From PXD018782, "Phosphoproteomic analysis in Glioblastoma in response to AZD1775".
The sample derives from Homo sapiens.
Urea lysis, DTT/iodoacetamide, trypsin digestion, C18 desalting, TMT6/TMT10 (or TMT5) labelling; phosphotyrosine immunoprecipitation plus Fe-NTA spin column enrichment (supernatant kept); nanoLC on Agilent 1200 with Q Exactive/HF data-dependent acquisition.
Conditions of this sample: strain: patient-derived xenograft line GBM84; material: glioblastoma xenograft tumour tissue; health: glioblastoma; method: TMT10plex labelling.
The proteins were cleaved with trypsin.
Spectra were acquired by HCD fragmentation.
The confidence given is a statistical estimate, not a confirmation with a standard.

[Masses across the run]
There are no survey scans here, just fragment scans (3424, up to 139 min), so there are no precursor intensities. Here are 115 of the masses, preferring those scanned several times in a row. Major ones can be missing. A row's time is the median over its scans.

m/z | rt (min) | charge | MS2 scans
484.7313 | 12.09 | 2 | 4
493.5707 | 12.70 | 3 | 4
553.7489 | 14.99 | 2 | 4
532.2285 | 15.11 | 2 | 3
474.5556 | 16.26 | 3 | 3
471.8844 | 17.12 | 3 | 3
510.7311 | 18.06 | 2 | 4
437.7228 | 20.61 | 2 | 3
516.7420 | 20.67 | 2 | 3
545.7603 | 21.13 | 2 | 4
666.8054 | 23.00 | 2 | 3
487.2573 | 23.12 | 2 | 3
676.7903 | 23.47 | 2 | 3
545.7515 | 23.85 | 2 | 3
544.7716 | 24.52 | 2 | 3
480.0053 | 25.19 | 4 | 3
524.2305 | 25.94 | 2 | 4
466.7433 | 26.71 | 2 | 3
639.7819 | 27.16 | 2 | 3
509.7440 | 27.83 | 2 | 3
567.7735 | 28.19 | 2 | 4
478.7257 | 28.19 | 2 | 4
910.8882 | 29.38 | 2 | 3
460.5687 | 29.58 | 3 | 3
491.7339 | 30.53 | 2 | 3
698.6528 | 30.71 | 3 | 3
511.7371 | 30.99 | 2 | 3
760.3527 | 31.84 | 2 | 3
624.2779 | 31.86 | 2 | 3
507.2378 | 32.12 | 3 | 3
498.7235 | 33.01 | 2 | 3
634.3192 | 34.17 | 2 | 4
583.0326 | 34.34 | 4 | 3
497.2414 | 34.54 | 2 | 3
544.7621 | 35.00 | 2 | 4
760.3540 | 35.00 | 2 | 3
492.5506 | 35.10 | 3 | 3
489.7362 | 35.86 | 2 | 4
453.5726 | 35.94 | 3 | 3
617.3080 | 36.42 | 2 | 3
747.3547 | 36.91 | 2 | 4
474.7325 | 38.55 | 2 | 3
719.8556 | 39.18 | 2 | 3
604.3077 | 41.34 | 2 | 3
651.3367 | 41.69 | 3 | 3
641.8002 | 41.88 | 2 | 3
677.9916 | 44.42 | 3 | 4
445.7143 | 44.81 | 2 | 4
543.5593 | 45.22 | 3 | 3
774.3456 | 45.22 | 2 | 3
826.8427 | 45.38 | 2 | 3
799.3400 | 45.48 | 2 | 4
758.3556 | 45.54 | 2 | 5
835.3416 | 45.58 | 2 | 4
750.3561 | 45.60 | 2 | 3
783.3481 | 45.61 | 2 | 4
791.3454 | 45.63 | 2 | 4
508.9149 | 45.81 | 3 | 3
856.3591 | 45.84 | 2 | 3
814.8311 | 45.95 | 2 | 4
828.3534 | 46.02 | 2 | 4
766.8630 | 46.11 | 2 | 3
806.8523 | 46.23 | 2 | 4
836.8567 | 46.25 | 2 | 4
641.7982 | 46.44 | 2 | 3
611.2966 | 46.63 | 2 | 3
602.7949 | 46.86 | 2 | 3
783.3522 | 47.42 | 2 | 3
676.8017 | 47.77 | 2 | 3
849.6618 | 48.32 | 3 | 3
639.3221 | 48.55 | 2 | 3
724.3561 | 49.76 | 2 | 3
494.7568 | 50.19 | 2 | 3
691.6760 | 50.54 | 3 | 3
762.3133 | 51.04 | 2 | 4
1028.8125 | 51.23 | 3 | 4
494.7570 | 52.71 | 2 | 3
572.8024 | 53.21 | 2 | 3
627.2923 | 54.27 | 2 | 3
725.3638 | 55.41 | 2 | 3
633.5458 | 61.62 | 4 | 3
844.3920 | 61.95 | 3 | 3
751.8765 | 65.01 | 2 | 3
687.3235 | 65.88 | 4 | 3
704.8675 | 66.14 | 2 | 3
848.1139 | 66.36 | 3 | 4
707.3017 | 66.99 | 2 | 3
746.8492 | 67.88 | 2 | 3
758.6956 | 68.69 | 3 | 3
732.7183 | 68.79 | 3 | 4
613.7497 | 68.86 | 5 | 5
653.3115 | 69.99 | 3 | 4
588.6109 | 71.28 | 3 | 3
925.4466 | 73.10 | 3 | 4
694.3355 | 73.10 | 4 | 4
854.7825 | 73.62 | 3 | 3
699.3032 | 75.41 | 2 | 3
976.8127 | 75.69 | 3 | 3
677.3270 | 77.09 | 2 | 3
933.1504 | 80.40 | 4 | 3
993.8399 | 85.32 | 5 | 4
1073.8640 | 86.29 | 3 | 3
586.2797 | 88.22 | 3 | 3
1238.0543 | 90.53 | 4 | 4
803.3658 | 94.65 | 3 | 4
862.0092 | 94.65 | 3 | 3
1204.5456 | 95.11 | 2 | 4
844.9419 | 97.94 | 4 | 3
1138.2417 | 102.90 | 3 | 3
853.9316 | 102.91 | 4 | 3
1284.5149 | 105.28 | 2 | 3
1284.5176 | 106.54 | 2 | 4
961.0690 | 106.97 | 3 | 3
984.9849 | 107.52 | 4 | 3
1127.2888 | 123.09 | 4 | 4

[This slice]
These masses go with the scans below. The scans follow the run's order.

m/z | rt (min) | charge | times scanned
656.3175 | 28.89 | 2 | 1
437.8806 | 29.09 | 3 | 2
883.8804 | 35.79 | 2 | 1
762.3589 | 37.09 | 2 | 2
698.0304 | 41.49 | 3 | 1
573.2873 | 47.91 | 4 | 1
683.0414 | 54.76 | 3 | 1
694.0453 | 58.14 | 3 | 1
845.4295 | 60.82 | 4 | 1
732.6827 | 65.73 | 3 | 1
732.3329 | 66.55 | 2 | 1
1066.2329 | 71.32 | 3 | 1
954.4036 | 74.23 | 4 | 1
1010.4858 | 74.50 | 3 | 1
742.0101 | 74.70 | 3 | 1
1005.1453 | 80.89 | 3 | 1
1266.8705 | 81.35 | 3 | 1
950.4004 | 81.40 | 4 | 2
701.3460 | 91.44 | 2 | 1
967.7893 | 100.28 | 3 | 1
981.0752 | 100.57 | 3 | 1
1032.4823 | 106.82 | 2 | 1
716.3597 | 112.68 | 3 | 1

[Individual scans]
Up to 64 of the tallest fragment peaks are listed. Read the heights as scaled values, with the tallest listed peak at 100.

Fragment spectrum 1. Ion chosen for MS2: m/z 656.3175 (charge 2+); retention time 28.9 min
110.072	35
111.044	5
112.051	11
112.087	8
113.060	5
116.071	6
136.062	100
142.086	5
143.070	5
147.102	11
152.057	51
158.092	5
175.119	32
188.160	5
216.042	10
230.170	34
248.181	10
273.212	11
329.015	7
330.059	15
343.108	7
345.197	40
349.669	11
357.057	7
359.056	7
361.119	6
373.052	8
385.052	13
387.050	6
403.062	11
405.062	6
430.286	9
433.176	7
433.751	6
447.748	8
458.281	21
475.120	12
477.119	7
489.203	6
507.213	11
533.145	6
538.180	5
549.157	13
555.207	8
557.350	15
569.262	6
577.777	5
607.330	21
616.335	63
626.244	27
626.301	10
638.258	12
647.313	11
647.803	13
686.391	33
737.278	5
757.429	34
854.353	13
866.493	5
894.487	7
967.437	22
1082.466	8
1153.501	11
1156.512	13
Annotated peaks: 110.072 imm(H); 112.087 imm(R-NH3); 158.092 y1-NH3; 175.119 y1; 216.042 imm(Y(ph)); 230.170 whole tag; 345.197 b1; 430.286 a2; 447.748 b6++; 458.281 b2; 538.180 y3-NH3; 555.207 y3; 557.350 b3; 569.262 b7++; 607.330 p-H3PO4++; 626.244 y4; 647.313 p-H2O++; 647.803 p-NH3++; 686.391 b4; 737.278 y5-H2O; 757.429 b5; 854.353 y6; 866.493 a6; 894.487 b6; 967.437 y7
Likeliest peptide: [TMT6plex]-DIVEAHY[Phospho]R (prob. 0.99)

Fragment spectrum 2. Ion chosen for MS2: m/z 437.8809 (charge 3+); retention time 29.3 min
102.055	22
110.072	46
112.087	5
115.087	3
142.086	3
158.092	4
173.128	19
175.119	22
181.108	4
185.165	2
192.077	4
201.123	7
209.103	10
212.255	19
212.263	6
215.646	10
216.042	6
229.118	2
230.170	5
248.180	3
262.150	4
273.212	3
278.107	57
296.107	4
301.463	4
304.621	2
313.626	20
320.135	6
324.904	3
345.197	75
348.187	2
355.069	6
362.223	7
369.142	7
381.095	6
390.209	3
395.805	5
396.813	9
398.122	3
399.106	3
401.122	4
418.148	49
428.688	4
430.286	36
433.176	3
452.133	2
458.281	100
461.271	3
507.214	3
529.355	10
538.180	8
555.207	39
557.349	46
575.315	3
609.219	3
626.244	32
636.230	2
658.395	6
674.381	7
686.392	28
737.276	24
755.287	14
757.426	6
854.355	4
Same neutral mass as scan 1, at another charge and at about the same time. Recurring here: scan 1's b2, b3, b4, b5, y1, y3, y4 and y6.
Annotated peaks: 102.055 imm(E); 110.072 imm(H); 112.087 imm(R-NH3); 158.092 y1-NH3; 175.119 y1; 181.108 internal AH-CO; 201.123 internal VE-CO; 209.103 internal AH; 216.042 imm(Y(ph)); 229.118 internal VE; 230.170 whole tag; 278.107 y3++; 313.626 y4++; 345.197 b1; 369.142 y5-H2O++; 381.095 internal HY[Phospho]; 401.122 y2-NH3; 418.148 y2; 430.286 a2; 452.133 internal AHY[Phospho]; 458.281 b2; 529.355 a3; 538.180 y3-NH3; 555.207 y3; 557.349 b3; 609.219 y4-NH3; 626.244 y4; 658.395 a4; 686.392 b4; 737.276 y5-H2O; 755.287 y5; 757.426 b5; 854.355 y6
Likeliest peptide: [TMT6plex]-DIVEAHY[Phospho]R (prob. 0.99)

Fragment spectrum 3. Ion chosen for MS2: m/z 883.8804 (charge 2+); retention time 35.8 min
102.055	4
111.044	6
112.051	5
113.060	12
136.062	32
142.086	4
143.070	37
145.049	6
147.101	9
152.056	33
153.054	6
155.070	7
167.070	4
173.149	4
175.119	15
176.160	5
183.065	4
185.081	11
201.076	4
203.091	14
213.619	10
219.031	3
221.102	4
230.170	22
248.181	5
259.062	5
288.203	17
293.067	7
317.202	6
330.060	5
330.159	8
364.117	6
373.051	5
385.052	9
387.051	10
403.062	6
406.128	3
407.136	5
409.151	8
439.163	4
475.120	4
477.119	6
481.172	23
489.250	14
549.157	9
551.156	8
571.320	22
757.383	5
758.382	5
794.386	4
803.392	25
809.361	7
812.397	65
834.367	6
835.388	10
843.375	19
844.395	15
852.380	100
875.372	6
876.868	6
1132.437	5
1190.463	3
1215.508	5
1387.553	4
Annotated peaks: 102.055 imm(E); 175.119 y1; 230.170 whole tag; 288.203 y2; 317.202 b1; 489.250 b3; 571.320 y5; 875.372 p-NH3++; 1132.437 b8-CH4SO
Likeliest peptide: [TMT6plex]-SGDY[Phospho]STM[Oxidation]EGPELR (prob. 0.75) / [TMT6plex]-SGDYS[Phospho]TM[Oxidation]EGPELR (prob. 0.10)
The peaks do not settle the modification site.

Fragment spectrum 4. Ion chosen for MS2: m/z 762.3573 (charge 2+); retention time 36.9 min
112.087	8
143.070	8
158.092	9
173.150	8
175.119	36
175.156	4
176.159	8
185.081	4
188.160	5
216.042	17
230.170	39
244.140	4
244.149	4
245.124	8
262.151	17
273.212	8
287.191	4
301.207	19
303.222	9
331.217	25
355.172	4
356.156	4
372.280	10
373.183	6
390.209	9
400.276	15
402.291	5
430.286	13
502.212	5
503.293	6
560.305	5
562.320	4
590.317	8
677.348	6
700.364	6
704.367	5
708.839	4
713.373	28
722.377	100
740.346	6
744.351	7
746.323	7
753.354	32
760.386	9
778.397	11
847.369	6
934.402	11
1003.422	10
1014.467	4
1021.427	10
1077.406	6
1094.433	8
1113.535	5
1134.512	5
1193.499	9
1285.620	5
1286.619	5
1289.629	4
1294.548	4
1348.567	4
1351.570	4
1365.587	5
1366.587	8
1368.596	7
Annotated peaks: 112.087 imm(R-NH3); 158.092 y1-NH3; 175.119 y1; 216.042 imm(Y(ph)); 230.170 whole tag; 244.140 y2-H2O; 245.124 y2-NH3; 262.151 y2; 303.222 a1; 331.217 b1; 373.183 y3-NH3; 390.209 y3; 402.291 a2; 430.286 b2; 503.293 y4; 562.320 a3; 590.317 b3; 677.348 b4; 713.373 p-H3PO4++; 746.323 y5; 753.354 p-H2O++; 760.386 b5-H2O; 778.397 b5; 847.369 y6; 934.402 y7; 1003.422 b6-H2O; 1021.427 b6; 1077.406 y8-NH3; 1094.433 y8; 1134.512 b7; 1193.499 y9
Likeliest peptide: [TMT6plex]-TVC[Carbamidomethyl]STY[Phospho]LQSR (prob. 0.99)

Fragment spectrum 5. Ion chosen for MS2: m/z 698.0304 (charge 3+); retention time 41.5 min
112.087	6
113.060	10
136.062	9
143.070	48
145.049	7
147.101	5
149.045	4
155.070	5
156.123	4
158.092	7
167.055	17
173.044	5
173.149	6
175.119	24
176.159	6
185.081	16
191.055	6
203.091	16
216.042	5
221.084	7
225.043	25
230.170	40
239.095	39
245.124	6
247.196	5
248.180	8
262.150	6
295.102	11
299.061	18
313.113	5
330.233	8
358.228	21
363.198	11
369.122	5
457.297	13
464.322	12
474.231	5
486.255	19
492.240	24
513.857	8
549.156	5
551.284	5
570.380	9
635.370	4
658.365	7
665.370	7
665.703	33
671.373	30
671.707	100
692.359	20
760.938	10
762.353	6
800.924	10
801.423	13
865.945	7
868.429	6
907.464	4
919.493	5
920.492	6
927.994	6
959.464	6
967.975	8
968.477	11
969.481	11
Annotated peaks: 112.087 imm(R-NH3); 158.092 y1-NH3; 175.119 y1; 216.042 imm(Y(ph)); 230.170 whole tag; 245.124 y2-NH3; 262.150 y2; 330.233 a1; 358.228 b1; 363.198 y3; 457.297 b2; 464.322 b4++; 474.231 y4-H2O; 492.240 y4; 513.857 b5++; 570.380 b3; 635.370 b6++; 665.370 p-H3PO4+++; 692.359 p-NH3+++; 800.924 b9++; 801.423 b9++ isotope
Likeliest peptide: [TMT6plex]-QVIK[TMT6plex]VY[Phospho]SEDETSR (prob. 0.99)

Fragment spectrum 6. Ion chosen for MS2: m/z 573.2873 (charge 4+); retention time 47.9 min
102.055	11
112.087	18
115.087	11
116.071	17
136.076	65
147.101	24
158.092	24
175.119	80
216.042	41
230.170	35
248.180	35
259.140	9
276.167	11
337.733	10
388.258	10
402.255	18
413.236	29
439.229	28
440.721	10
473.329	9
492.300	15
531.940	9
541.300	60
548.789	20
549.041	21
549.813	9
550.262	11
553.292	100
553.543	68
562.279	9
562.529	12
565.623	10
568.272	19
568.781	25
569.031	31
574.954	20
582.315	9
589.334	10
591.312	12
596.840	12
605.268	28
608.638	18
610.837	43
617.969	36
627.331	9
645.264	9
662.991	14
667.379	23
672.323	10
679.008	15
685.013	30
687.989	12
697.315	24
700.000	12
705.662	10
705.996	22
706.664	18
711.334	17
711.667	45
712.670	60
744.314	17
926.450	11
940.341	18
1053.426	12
Annotated peaks: 102.055 imm(E); 112.087 imm(R-NH3); 136.076 imm(Y); 158.092 y1-NH3; 175.119 y1; 216.042 imm(Y(ph)); 230.170 whole tag; 259.140 y2-NH3; 276.167 y2; 337.733 b2++; 402.255 b3++; 413.236 b6+++; 439.229 y3; 531.940 b8+++; 541.300 b5++; 548.789 p-H3PO4++++; 549.041 p-H3PO4++++ isotope; 550.262 y4-H2O; 568.272 y4; 568.781 p-H2O++++; 569.031 p-NH3++++; 574.954 b9+++; 605.268 y8++; 610.837 b6-NH3++; 617.969 b10+++; 667.379 b7-NH3++; 672.323 b11+++; 697.315 y5; 744.314 y10++; 926.450 b10++; 940.341 y6; 1053.426 y7
Likeliest peptide: [TMT6plex]-SK[TMT6plex]EYDRLY[Phospho]EEYTR (prob. 0.99)

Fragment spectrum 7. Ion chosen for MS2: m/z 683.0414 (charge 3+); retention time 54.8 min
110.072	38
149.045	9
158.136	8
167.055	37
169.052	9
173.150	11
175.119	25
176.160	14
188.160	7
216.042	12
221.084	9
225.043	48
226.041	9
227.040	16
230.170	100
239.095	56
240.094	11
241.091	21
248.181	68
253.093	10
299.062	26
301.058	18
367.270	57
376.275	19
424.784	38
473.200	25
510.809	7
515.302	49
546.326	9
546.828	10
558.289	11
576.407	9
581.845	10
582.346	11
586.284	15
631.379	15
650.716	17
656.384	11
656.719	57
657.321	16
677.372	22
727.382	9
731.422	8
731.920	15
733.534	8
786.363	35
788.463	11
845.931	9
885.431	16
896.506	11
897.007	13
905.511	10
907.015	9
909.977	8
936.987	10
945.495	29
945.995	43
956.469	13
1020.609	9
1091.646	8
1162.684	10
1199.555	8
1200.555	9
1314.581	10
Annotated peaks: 216.042 imm(Y(ph)); 230.170 whole tag; 367.270 y2++; 376.275 y1; 424.784 y3++; 473.200 b1; 510.809 y5++; 546.326 y6++; 546.828 y6++ isotope; 558.289 a2; 581.845 y7++; 582.346 y7++ isotope; 586.284 b2; 631.379 y8++; 657.321 b3; 677.372 p-NH3+++; 731.422 y10++; 733.534 y2; 786.363 b4; 885.431 b5; 956.469 b6; 1020.609 y5; 1091.646 y6; 1162.684 y7; 1199.555 b9; 1200.555 b9 isotope; 1314.581 b10
Likeliest peptide: [TMT6plex]-Y[Phospho]LAEVAAGDDK[TMT6plex]K[TMT6plex] (prob. 0.99)

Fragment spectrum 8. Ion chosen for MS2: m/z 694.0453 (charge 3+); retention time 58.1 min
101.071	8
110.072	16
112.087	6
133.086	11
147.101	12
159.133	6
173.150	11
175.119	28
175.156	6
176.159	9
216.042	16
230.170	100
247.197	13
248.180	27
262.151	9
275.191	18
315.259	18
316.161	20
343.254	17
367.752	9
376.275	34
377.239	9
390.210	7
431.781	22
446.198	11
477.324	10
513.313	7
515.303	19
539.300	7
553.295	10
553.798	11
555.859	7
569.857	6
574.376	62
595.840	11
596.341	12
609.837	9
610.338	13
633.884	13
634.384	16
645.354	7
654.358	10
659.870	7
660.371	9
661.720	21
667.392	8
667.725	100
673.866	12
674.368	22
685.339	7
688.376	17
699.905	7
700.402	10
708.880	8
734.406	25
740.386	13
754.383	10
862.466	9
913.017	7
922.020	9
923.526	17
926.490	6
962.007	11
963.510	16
Annotated peaks: 101.071 imm(Q); 216.042 imm(Y(ph)); 230.170 whole tag; 367.752 b2++; 376.275 y1; 377.239 b1; 431.781 b3++; 477.324 y2; 553.295 b4++; 553.798 b4++ isotope; 574.376 y3; 609.837 b5++; 610.338 b5++ isotope; 673.866 b6++; 688.376 p-NH3+++; 734.406 y4; 862.466 y5
Likeliest peptide: [TMT6plex]-FK[TMT6plex]QY[Phospho]LQC[Carbamidomethyl]PTK[TMT6plex] (prob. 0.99)

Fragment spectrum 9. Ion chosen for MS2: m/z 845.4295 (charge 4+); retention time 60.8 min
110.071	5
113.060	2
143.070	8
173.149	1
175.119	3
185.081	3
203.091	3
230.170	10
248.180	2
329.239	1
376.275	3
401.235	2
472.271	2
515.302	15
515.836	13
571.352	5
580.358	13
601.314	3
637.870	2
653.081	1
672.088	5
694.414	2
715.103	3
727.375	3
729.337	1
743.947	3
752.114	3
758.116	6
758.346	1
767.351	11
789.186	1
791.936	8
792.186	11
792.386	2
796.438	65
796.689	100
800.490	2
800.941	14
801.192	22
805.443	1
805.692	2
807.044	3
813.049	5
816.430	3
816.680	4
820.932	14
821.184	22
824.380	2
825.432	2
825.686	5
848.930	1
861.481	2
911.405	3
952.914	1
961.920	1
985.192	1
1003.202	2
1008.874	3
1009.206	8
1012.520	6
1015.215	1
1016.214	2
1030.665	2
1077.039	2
Annotated peaks: 230.170 whole tag; 376.275 y1; 401.235 b2; 472.271 b3; 515.836 y5++; 571.352 y6-H2O++; 580.358 y6++; 601.314 b4; 637.870 y7++; 653.081 y11+++; 672.088 y12+++; 694.414 y8++; 715.103 y13+++; 743.947 y9++; 758.116 y14+++; 800.490 y10++; 820.932 p-H3PO4++++; 821.184 p-H3PO4++++ isotope; 1030.665 y5
Likeliest peptide: [TMT6plex]-GNAEGS[Phospho]S[Phospho]DEEGK[TMT6plex]LVIDEPAK[TMT6plex]EK[TMT6plex] (prob. 0.99)

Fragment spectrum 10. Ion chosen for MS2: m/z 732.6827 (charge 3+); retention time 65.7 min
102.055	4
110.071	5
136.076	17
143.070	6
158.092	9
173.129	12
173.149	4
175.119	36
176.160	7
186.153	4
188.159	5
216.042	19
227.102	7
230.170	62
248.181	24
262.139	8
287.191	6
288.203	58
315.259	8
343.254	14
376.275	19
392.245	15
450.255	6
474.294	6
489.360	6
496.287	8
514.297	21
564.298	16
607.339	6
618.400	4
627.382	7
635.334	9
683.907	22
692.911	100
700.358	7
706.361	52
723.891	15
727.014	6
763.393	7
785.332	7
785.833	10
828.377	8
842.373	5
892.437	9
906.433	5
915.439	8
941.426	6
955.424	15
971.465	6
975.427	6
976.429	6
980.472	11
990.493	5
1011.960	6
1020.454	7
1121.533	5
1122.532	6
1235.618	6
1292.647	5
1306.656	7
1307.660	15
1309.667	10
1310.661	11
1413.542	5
Annotated peaks: 102.055 imm(E); 136.076 imm(Y); 158.092 y1-NH3; 175.119 y1; 216.042 imm(Y(ph)); 230.170 whole tag; 287.191 b1; 288.203 y2; 392.245 y6++; 450.255 b2; 496.287 y4-H2O; 514.297 y4; 564.298 b3; 607.339 a4; 627.382 y5; 635.334 b4; 763.393 b5; 785.332 b10++; 785.833 b10++ isotope; 892.437 b6; 955.424 y14++
Likeliest peptide: [TMT6plex]-GYNAQEY[Phospho]YDRIPELR (prob. 0.50) / [TMT6plex]-GYNAQEYY[Phospho]DRIPELR (prob. 0.45)
The peaks do not settle the modification site.

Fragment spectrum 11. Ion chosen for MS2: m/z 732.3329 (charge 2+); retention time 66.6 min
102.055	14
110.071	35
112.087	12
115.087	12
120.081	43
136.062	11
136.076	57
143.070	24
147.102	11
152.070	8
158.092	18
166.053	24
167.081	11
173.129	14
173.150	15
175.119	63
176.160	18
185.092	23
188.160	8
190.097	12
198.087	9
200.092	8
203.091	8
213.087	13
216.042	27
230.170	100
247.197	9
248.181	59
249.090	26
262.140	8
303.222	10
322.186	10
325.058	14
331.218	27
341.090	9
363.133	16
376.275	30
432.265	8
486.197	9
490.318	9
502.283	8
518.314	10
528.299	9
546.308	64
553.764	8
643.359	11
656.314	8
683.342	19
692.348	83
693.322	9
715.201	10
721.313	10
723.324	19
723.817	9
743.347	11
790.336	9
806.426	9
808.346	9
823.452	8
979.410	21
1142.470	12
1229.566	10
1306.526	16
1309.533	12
Annotated peaks: 112.087 imm(R-NH3); 120.081 imm(F); 136.076 imm(Y); 158.092 y1-NH3; 175.119 y1; 216.042 imm(Y(ph)); 230.170 whole tag; 303.222 a1; 322.186 y2; 331.218 b1; 656.314 y5; 683.342 p-H3PO4++; 693.322 a3; 721.313 b3; 723.324 p-H2O++; 723.817 p-NH3++; 743.347 y6; 790.336 b4-H2O; 808.346 b4; 979.410 b6; 1142.470 b7
Likeliest peptide: [TMT6plex]-TY[Phospho]FSGNYFR (prob. 0.99)

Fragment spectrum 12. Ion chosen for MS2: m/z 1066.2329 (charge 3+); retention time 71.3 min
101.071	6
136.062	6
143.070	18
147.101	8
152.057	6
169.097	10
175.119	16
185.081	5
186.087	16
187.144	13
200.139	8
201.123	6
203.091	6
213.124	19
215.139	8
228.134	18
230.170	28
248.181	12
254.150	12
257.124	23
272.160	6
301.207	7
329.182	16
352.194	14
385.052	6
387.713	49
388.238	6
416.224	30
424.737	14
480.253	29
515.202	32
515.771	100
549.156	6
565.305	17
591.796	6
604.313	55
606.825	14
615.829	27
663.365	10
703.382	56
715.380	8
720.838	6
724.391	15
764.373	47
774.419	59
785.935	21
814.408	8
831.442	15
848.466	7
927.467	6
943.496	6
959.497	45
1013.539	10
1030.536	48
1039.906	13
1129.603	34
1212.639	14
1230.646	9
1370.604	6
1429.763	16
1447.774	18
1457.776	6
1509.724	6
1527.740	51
Annotated peaks: 101.071 imm(Q); 175.119 y1; 186.087 internal GQ; 187.144 internal TI-CO; 200.139 internal IN-CO; 201.123 internal VT; 215.139 internal TI; 228.134 internal IN; 230.170 whole tag; 254.150 internal AVT-H2O; 257.124 internal AGQ; 272.160 internal AVT; 301.207 b1; 329.182 internal TIN; 388.238 b2; 515.202 y3; 591.796 y7-H2O++; 604.313 b4; 703.382 b5; 764.373 y10++; 774.419 b6; 831.442 b7; 927.467 y13++; 943.496 y5; 959.497 b8; 1030.536 b9; 1129.603 b10; 1212.639 b11-H2O; 1230.646 b11; 1457.776 b13; 1509.724 y10-H2O; 1527.740 y10
Likeliest peptide: [TMT6plex]-ASTDVAGQAVTINLVPTEEQAK[TMT6plex]PY[Phospho]R (prob. 0.99)

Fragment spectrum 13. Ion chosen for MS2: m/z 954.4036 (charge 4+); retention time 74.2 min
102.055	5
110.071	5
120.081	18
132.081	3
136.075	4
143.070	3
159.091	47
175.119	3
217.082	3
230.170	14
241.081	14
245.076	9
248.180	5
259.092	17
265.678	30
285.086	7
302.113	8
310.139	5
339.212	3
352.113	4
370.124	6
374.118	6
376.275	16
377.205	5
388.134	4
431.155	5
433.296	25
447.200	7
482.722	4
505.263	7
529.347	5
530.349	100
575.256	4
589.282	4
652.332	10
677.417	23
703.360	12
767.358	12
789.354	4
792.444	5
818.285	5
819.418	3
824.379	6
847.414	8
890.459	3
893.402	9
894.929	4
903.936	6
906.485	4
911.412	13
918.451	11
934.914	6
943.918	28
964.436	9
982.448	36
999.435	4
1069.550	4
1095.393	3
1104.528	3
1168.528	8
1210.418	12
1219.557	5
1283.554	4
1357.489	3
Annotated peaks: 102.055 imm(E); 110.071 imm(H); 120.081 imm(F); 136.075 imm(Y); 159.091 imm(W); 217.082 internal DE-CO; 230.170 whole tag; 241.081 internal EE-H2O; 245.076 internal DE; 259.092 internal EE; 265.678 y3++; 302.113 internal WD; 310.139 internal PPD; 339.212 y4++; 370.124 internal EEE-H2O; 374.118 internal DEE; 376.275 y1; 377.205 b1; 388.134 internal EEE; 431.155 internal WDE; 433.296 y2; 447.200 internal PPDH; 505.263 b3; 530.349 y3; 575.256 internal PPDHQ; 652.332 b4; 677.417 y4; 703.360 b5-CH4SO; 767.358 b5; 789.354 y10++; 792.444 y5; 818.285 internal PPDHQY[Phospho]; 824.379 b6; 847.414 b7-CH4SO; 893.402 b7-H2O; 906.485 y6; 911.412 b7; 918.451 b8-CH4SO; 934.914 y13-H2O++; 943.918 y13++; 964.436 b8-H2O; 982.448 b8; 999.435 y14-H2O++; 1069.550 y7; 1104.528 b9-CH4SO; 1168.528 b9; 1219.557 b10-CH4SO; 1283.554 b10
Likeliest peptide: [TMT6plex]-M[Oxidation]AGFDGSAWDEEEEEPPDHQY[Phospho]YNDFPGK[TMT6plex] (prob. 0.90) / [TMT6plex]-M[Oxidation]AGFDGSAWDEEEEEPPDHQYY[Phospho]NDFPGK[TMT6plex] (prob. 0.05)
The peaks do not settle the modification site.

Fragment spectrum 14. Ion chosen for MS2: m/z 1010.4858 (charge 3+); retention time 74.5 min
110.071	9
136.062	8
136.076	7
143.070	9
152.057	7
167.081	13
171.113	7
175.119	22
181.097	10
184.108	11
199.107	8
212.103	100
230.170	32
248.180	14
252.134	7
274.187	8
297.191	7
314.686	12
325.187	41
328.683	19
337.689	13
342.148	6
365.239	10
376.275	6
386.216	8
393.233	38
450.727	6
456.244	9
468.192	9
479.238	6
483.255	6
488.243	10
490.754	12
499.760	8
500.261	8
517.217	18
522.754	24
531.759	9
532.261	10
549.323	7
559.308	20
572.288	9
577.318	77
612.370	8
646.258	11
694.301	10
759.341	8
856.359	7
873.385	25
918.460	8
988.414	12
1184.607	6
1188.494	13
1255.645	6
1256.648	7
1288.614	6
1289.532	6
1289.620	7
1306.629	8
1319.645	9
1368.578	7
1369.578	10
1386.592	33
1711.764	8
Annotated peaks: 136.076 imm(Y); 175.119 y1; 230.170 whole tag; 274.187 y2; 325.187 internal PNL; 342.148 internal PPM[Oxidation]; 365.239 a1; 393.233 b1; 517.217 y3; 549.323 a3; 559.308 b3-H2O; 577.318 b3; 646.258 y4; 759.341 y5; 856.359 y6-NH3; 873.385 y6; 918.460 b6; 988.414 y7; 1184.607 b10-CH4SO; 1188.494 y9; 1255.645 b11-CH4SO; 1256.648 b11-CH4SO isotope; 1289.532 y10; 1319.645 b11; 1368.578 y11-H2O; 1369.578 y11-H2O isotope; 1386.592 y11
Likeliest peptide: [TMT6plex]-YPSPPM[Oxidation]GSVSAPNLPTAEDNLEY[Phospho]VR (prob. 0.90)

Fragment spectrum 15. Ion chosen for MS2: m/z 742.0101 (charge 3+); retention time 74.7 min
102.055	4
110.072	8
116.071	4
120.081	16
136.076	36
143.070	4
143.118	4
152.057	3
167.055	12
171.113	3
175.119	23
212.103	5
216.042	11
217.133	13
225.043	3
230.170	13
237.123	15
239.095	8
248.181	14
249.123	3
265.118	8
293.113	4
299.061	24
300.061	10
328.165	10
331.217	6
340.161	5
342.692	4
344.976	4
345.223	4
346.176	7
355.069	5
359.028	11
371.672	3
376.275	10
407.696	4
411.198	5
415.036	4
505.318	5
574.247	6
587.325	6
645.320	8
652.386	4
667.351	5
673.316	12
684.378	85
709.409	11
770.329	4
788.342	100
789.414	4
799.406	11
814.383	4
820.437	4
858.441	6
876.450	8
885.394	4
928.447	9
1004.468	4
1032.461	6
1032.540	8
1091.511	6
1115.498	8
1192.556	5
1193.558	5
Annotated peaks: 102.055 imm(E); 120.081 imm(F); 136.076 imm(Y); 143.118 internal AV-CO; 171.113 internal AV; 175.119 y1; 212.103 internal PN; 216.042 imm(Y(ph)); 230.170 whole tag; 237.123 internal TY-CO; 249.123 internal FT; 265.118 internal TY; 293.113 internal YE; 328.165 internal PFT-H2O; 331.217 b1; 340.161 internal PNQ; 342.692 y6++; 345.223 y3; 346.176 internal PFT; 411.198 internal PNQA; 574.247 b2; 587.325 y5; 645.320 a3; 667.351 y6-NH3; 673.316 b3; 684.378 y6; 770.329 b4-H2O; 788.342 b4; 799.406 y7; 885.394 b5; 928.447 y8; 1004.468 a6; 1032.461 b6; 1091.511 y9; 1115.498 b7-H2O; 1192.556 y10; 1193.558 y10 isotope
Likeliest peptide: [TMT6plex]-TY[Phospho]VDPFTYEDPNQAVR (prob. 0.99)

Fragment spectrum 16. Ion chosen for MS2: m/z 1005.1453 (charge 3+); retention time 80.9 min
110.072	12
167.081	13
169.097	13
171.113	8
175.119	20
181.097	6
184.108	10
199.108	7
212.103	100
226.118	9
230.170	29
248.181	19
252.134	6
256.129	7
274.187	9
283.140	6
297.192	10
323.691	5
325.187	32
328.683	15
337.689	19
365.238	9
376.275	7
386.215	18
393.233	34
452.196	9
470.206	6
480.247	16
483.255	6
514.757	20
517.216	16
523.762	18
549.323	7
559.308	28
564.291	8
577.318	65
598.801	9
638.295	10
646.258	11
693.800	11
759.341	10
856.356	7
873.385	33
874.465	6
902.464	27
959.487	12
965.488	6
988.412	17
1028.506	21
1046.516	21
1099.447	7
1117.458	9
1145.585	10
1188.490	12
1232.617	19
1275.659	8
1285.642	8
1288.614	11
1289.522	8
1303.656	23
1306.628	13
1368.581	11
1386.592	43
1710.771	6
Relative to scan 14, the neutral mass is about 16.02 Da lighter. Shared peaks include scan 14's y2, y3, y4, y5, y6, y7, y9 and y11.
Annotated peaks: 169.097 internal AP; 171.113 internal PT-CO; 175.119 y1; 181.097 internal PT-H2O; 184.108 internal PN-CO; 199.108 internal PT; 212.103 internal PN; 230.170 whole tag; 256.129 internal SAP; 274.187 y2; 283.140 internal APN; 325.187 internal PNL; 365.238 a1; 393.233 b1; 470.206 internal PPMGS; 517.216 y3; 549.323 a3; 559.308 b3-H2O; 577.318 b3; 646.258 y4; 693.800 y11++; 759.341 y5; 856.356 y6-NH3; 873.385 y6; 874.465 a6; 902.464 b6; 959.487 b7; 988.412 y7; 1028.506 b8-H2O; 1046.516 b8; 1099.447 y8-H2O; 1117.458 y8; 1145.585 b9; 1188.490 y9; 1232.617 b10; 1275.659 a11; 1285.642 b11-H2O; 1303.656 b11; 1368.581 y11-H2O; 1386.592 y11; 1710.771 y14
Likeliest peptide: [TMT6plex]-YPSPPMGSVSAPNLPTAEDNLEY[Phospho]VR (prob. 0.99)

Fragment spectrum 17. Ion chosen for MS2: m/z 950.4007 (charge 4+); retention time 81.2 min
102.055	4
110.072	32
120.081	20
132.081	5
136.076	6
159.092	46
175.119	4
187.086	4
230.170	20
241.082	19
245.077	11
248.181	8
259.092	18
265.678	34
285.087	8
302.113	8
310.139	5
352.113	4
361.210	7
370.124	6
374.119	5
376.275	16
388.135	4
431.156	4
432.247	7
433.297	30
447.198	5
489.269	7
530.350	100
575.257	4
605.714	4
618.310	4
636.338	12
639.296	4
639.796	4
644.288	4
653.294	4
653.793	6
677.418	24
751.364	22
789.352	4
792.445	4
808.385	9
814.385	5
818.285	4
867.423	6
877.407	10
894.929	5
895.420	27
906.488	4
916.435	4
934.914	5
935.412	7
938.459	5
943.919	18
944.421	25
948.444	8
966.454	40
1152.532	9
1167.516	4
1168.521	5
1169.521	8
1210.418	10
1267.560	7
Compared with scan 13, this peptide measures about 16.01 Da lighter. Shared peaks include that scan's y2, y3, y3++, y4, y5, y6, y10++ and y13++. Shifted by that mass: that scan's b5 to 751.364, b6 to 808.385, b7 to 895.420, b8 to 966.454, b9 to 1152.532.
Annotated peaks: 102.055 imm(E); 110.072 imm(H); 120.081 imm(F); 136.076 imm(Y); 159.092 imm(W); 230.170 whole tag; 241.082 internal EE-H2O; 245.077 internal DE; 259.092 internal EE; 265.678 y3++; 302.113 internal WD; 310.139 internal PPD; 361.210 b1; 370.124 internal EEE-H2O; 374.119 internal DEE; 376.275 y1; 388.135 internal EEE; 431.156 internal WDE; 432.247 b2; 433.297 y2; 447.198 internal PPDH; 489.269 b3; 530.350 y3; 575.257 internal PPDHQ; 636.338 b4; 677.418 y4; 751.364 b5; 789.352 y10++; 792.445 y5; 808.385 b6; 818.285 internal PPDHQY[Phospho]; 867.423 a7; 877.407 b7-H2O; 895.420 b7; 906.488 y6; 934.914 y13-H2O++; 935.412 y13-NH3++; 938.459 a8; 943.919 y13++; 944.421 y13++ isotope; 948.444 b8-H2O; 966.454 b8; 1152.532 b9; 1267.560 b10
Likeliest peptide: [TMT6plex]-MAGFDGSAWDEEEEEPPDHQY[Phospho]YNDFPGK[TMT6plex] (prob. 0.55) / [TMT6plex]-MAGFDGSAWDEEEEEPPDHQYY[Phospho]NDFPGK[TMT6plex] (prob. 0.45)
The peaks do not settle the modification site.

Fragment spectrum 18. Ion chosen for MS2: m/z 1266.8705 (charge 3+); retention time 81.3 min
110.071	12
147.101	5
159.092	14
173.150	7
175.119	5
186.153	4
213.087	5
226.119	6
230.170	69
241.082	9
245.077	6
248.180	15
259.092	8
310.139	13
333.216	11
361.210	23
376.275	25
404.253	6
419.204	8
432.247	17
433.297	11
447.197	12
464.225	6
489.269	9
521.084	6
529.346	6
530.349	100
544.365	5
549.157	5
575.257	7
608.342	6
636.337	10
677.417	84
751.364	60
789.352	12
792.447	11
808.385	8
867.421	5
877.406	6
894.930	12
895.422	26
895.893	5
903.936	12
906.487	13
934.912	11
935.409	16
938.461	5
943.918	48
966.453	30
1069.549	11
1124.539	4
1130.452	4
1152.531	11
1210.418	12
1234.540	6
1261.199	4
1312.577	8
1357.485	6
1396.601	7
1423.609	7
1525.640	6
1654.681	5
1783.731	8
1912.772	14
Relative to scan 13, the neutral mass is about 16.00 Da lighter. Shared peaks include that scan's y2, y3, y4, y5, y6, y7, y10++ and y13++. Shifted by that mass: that scan's b1 to 361.210, b3 to 489.269, b4 to 636.337, b5 to 751.364, b6 to 808.385.
Annotated peaks: 110.071 imm(H); 159.092 imm(W); 213.087 internal PD; 230.170 whole tag; 241.082 internal EE-H2O; 245.077 internal DE; 259.092 internal EE; 310.139 internal PPD; 333.216 a1; 361.210 b1; 376.275 y1; 404.253 a2; 432.247 b2; 433.297 y2; 447.197 internal PPDH; 489.269 b3; 530.349 y3; 575.257 internal PPDHQ; 608.342 a4; 636.337 b4; 677.417 y4; 751.364 b5; 789.352 y10++; 792.447 y5; 808.385 b6; 867.421 a7; 877.406 b7-H2O; 895.422 b7; 906.487 y6; 934.912 y13-H2O++; 935.409 y13-NH3++; 938.461 a8; 943.918 y13++; 966.453 b8; 1069.549 y7; 1124.539 a9; 1152.531 b9; 1261.199 p-NH3+++; 1312.577 y8; 1396.601 b11; 1423.609 y9-NH3; 1525.640 b12; 1654.681 b13; 1783.731 b14; 1912.772 b15
Likeliest peptide: [TMT6plex]-MAGFDGSAWDEEEEEPPDHQY[Phospho]YNDFPGK[TMT6plex] (prob. 0.95)

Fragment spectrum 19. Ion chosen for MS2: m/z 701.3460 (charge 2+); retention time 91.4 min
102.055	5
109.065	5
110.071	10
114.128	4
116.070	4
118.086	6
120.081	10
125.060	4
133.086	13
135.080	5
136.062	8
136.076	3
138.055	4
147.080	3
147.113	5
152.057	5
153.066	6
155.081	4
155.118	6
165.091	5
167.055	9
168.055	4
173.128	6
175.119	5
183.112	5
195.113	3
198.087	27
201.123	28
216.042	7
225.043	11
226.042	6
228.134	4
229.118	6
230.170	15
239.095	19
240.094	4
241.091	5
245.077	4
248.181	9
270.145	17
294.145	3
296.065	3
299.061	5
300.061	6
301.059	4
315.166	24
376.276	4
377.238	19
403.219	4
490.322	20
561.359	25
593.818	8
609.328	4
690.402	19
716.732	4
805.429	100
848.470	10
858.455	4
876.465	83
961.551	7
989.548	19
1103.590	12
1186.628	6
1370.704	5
Annotated peaks: 102.055 imm(E); 118.086 y1; 120.081 imm(F); 201.123 y2-H3PO4; 228.134 internal LN; 230.170 whole tag; 245.077 internal ED; 296.065 internal NT[Phospho]; 315.166 y3-H3PO4; 377.238 b1; 490.322 b2; 561.359 b3; 690.402 b4; 805.429 b5; 848.470 a6; 858.455 b6-H2O; 876.465 b6; 961.551 a7; 989.548 b7; 1103.590 b8; 1186.628 b9-H3PO4
Likeliest peptide: [TMT6plex]-FLAEDALNT[Phospho]V (prob. 0.99)

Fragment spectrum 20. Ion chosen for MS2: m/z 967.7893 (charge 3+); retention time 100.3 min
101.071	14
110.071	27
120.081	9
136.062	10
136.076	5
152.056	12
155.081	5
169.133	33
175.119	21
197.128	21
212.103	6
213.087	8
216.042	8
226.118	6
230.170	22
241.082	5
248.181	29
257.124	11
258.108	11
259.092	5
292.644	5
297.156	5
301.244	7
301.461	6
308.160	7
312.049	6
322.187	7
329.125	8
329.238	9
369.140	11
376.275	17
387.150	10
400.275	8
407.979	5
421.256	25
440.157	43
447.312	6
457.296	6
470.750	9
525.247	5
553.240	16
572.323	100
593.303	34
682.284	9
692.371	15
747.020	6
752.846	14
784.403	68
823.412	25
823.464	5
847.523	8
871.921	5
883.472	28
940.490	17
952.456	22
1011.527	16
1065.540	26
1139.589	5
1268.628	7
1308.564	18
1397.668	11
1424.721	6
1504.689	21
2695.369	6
Annotated peaks: 101.071 imm(Q); 120.081 imm(F); 136.076 imm(Y); 169.133 internal PV-CO; 175.119 y1; 197.128 internal PV; 213.087 internal DP; 216.042 imm(Y(ph)); 230.170 whole tag; 241.082 internal EE-H2O; 257.124 internal GAQ; 258.108 internal QE; 259.092 internal EE; 297.156 y5++; 301.244 a1; 322.187 y2; 329.238 b1; 369.140 internal QEE-H2O; 387.150 internal QEE; 400.275 b2; 421.256 y3; 440.157 internal PVY[Phospho]; 457.296 b3; 553.240 internal PVY[Phospho]I; 572.323 b4; 593.303 y5; 682.284 internal PVY[Phospho]IE; 692.371 y6; 752.846 y12++; 784.403 b6; 823.412 y7; 883.472 b7; 940.490 b8; 952.456 y8; 1011.527 b9; 1065.540 y9; 1139.589 b10; 1268.628 b11; 1308.564 y10; 1397.668 b12; 1504.689 y12
Likeliest peptide: [TMT6plex]-VAGDPDVGAQEEPVY[Phospho]IEMVGDVFR (prob. 0.99)

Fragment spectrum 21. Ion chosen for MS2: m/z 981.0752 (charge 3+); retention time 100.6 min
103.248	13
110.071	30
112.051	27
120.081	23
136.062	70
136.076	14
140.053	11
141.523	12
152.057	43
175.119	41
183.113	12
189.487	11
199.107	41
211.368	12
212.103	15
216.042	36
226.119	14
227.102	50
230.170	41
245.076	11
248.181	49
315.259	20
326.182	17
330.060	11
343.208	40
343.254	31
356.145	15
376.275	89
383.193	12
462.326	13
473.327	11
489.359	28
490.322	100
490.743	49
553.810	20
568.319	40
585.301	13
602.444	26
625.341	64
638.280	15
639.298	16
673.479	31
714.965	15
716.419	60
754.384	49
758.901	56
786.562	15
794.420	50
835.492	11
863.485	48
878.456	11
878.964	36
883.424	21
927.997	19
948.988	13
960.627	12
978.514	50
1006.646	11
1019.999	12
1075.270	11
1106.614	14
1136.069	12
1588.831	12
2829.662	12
Annotated peaks: 120.081 imm(F); 136.076 imm(Y); 175.119 y1; 212.103 internal GPG; 216.042 imm(Y(ph)); 226.119 internal PGA; 230.170 whole tag; 315.259 a1; 326.182 y3-NH3; 343.208 y3; 343.254 b1; 356.145 internal PEE; 462.326 a2; 490.322 b2; 490.743 y10++; 568.319 y6; 625.341 y7; 716.419 b4; 754.384 y8; 835.492 a5; 863.485 b5; 883.424 y9; 978.514 b6
Likeliest peptide: [TMT6plex]-LFPEFDDS[Phospho]DY[Phospho]DEVPEEGPGAPAR (prob. 0.99)

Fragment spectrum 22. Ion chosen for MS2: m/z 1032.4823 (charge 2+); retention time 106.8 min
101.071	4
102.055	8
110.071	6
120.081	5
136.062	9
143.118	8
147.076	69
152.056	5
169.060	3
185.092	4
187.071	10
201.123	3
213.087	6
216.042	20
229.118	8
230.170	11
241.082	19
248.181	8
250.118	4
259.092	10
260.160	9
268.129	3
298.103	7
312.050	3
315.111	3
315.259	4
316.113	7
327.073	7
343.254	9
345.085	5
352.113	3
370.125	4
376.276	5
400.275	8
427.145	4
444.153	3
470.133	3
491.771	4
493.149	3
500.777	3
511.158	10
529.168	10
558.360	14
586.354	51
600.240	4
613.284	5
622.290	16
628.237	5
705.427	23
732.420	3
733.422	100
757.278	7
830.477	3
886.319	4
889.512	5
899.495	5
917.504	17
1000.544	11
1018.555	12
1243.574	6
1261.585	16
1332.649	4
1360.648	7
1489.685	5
Annotated peaks: 101.071 imm(Q); 102.055 imm(E); 120.081 imm(F); 147.076 y1; 169.060 internal EG-H2O; 185.092 internal PS; 187.071 internal EG; 201.123 internal VE-CO; 216.042 imm(Y(ph)); 229.118 internal VE; 230.170 whole tag; 241.082 internal EE-H2O; 259.092 internal EE; 260.160 y2; 298.103 internal EEG-H2O; 315.259 a1; 316.113 internal EEG; 327.073 internal TY[Phospho]-H2O; 343.254 b1; 345.085 internal TY[Phospho]; 400.275 b2; 444.153 internal TY[Phospho]V; 529.168 internal PSTY[Phospho]; 558.360 a3; 586.354 b3; 628.237 internal PSTY[Phospho]V; 705.427 a4; 733.422 b4; 757.278 internal PSTY[Phospho]VE; 830.477 b5; 889.512 a6; 899.495 b6-H2O; 917.504 b6; 1000.544 b7-H2O; 1018.555 b7; 1243.574 b8-H2O; 1261.585 b8; 1332.649 a9; 1360.648 b9; 1489.685 b10
Likeliest peptide: [TMT6plex]-IGWFPSTY[Phospho]VEEEGIQ (prob. 0.99)

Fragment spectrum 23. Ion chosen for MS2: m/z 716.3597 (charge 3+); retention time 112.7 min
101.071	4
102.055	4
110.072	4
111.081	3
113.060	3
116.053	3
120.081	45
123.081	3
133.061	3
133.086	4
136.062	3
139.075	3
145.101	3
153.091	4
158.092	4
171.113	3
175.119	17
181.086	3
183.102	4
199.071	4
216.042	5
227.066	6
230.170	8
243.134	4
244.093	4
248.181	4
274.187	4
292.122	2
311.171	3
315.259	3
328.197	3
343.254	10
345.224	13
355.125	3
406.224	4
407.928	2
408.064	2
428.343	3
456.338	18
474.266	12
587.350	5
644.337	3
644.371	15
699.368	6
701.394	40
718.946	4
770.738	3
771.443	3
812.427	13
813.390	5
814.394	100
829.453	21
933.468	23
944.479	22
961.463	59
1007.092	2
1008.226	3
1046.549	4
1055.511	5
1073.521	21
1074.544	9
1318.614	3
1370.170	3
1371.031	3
Annotated peaks: 101.071 imm(Q); 102.055 imm(E); 120.081 imm(F); 158.092 y1-NH3; 171.113 internal GL; 175.119 y1; 216.042 imm(Y(ph)); 230.170 whole tag; 243.134 internal IE; 244.093 internal DQ; 274.187 y2; 315.259 a1; 328.197 y3-NH3; 343.254 b1; 345.224 y3; 406.224 y8-H2O++; 428.343 a2; 456.338 b2; 474.266 y4; 587.350 y5; 644.371 y6; 699.368 b3; 701.394 y7; 812.427 y8-NH3; 814.394 b4; 829.453 y8; 933.468 a5; 944.479 y9; 961.463 b5; 1046.549 a6; 1055.511 y10-H2O; 1073.521 y10; 1074.544 b6; 1318.614 b8
Likeliest peptide: [TMT6plex]-LIY[Phospho]DFIEDQGGLEAVR (prob. 0.99)

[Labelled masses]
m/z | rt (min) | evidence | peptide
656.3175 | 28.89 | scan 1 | [TMT6plex]-DIVEAHY[Phospho]R
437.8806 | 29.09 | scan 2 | [TMT6plex]-DIVEAHY[Phospho]R
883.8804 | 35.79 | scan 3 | [TMT6plex]-SGDY[Phospho]STM[Oxidation]EGPELR (site uncertain)
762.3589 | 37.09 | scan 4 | [TMT6plex]-TVC[Carbamidomethyl]STY[Phospho]LQSR
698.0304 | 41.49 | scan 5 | [TMT6plex]-QVIK[TMT6plex]VY[Phospho]SEDETSR
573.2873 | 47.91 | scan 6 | [TMT6plex]-SK[TMT6plex]EYDRLY[Phospho]EEYTR
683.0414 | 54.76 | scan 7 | [TMT6plex]-Y[Phospho]LAEVAAGDDK[TMT6plex]K[TMT6plex]
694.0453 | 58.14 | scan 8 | [TMT6plex]-FK[TMT6plex]QY[Phospho]LQC[Carbamidomethyl]PTK[TMT6plex]
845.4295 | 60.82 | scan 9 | [TMT6plex]-GNAEGS[Phospho]S[Phospho]DEEGK[TMT6plex]LVIDEPAK[TMT6plex]EK[TMT6plex]
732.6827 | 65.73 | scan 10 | [TMT6plex]-GYNAQEY[Phospho]YDRIPELR (site uncertain)
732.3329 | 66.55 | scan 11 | [TMT6plex]-TY[Phospho]FSGNYFR
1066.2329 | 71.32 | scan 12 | [TMT6plex]-ASTDVAGQAVTINLVPTEEQAK[TMT6plex]PY[Phospho]R
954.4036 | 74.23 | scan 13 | [TMT6plex]-M[Oxidation]AGFDGSAWDEEEEEPPDHQY[Phospho]YNDFPGK[TMT6plex] (site uncertain)
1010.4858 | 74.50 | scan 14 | [TMT6plex]-YPSPPM[Oxidation]GSVSAPNLPTAEDNLEY[Phospho]VR
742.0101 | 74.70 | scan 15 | [TMT6plex]-TY[Phospho]VDPFTYEDPNQAVR
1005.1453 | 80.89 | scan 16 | [TMT6plex]-YPSPPMGSVSAPNLPTAEDNLEY[Phospho]VR
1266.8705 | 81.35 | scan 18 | [TMT6plex]-MAGFDGSAWDEEEEEPPDHQY[Phospho]YNDFPGK[TMT6plex]
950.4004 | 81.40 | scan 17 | [TMT6plex]-MAGFDGSAWDEEEEEPPDHQY[Phospho]YNDFPGK[TMT6plex] (site uncertain)
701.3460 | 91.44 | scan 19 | [TMT6plex]-FLAEDALNT[Phospho]V
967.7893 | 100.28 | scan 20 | [TMT6plex]-VAGDPDVGAQEEPVY[Phospho]IEMVGDVFR
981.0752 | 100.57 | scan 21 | [TMT6plex]-LFPEFDDS[Phospho]DY[Phospho]DEVPEEGPGAPAR
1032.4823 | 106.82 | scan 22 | [TMT6plex]-IGWFPSTY[Phospho]VEEEGIQ
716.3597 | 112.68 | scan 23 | [TMT6plex]-LIY[Phospho]DFIEDQGGLEAVR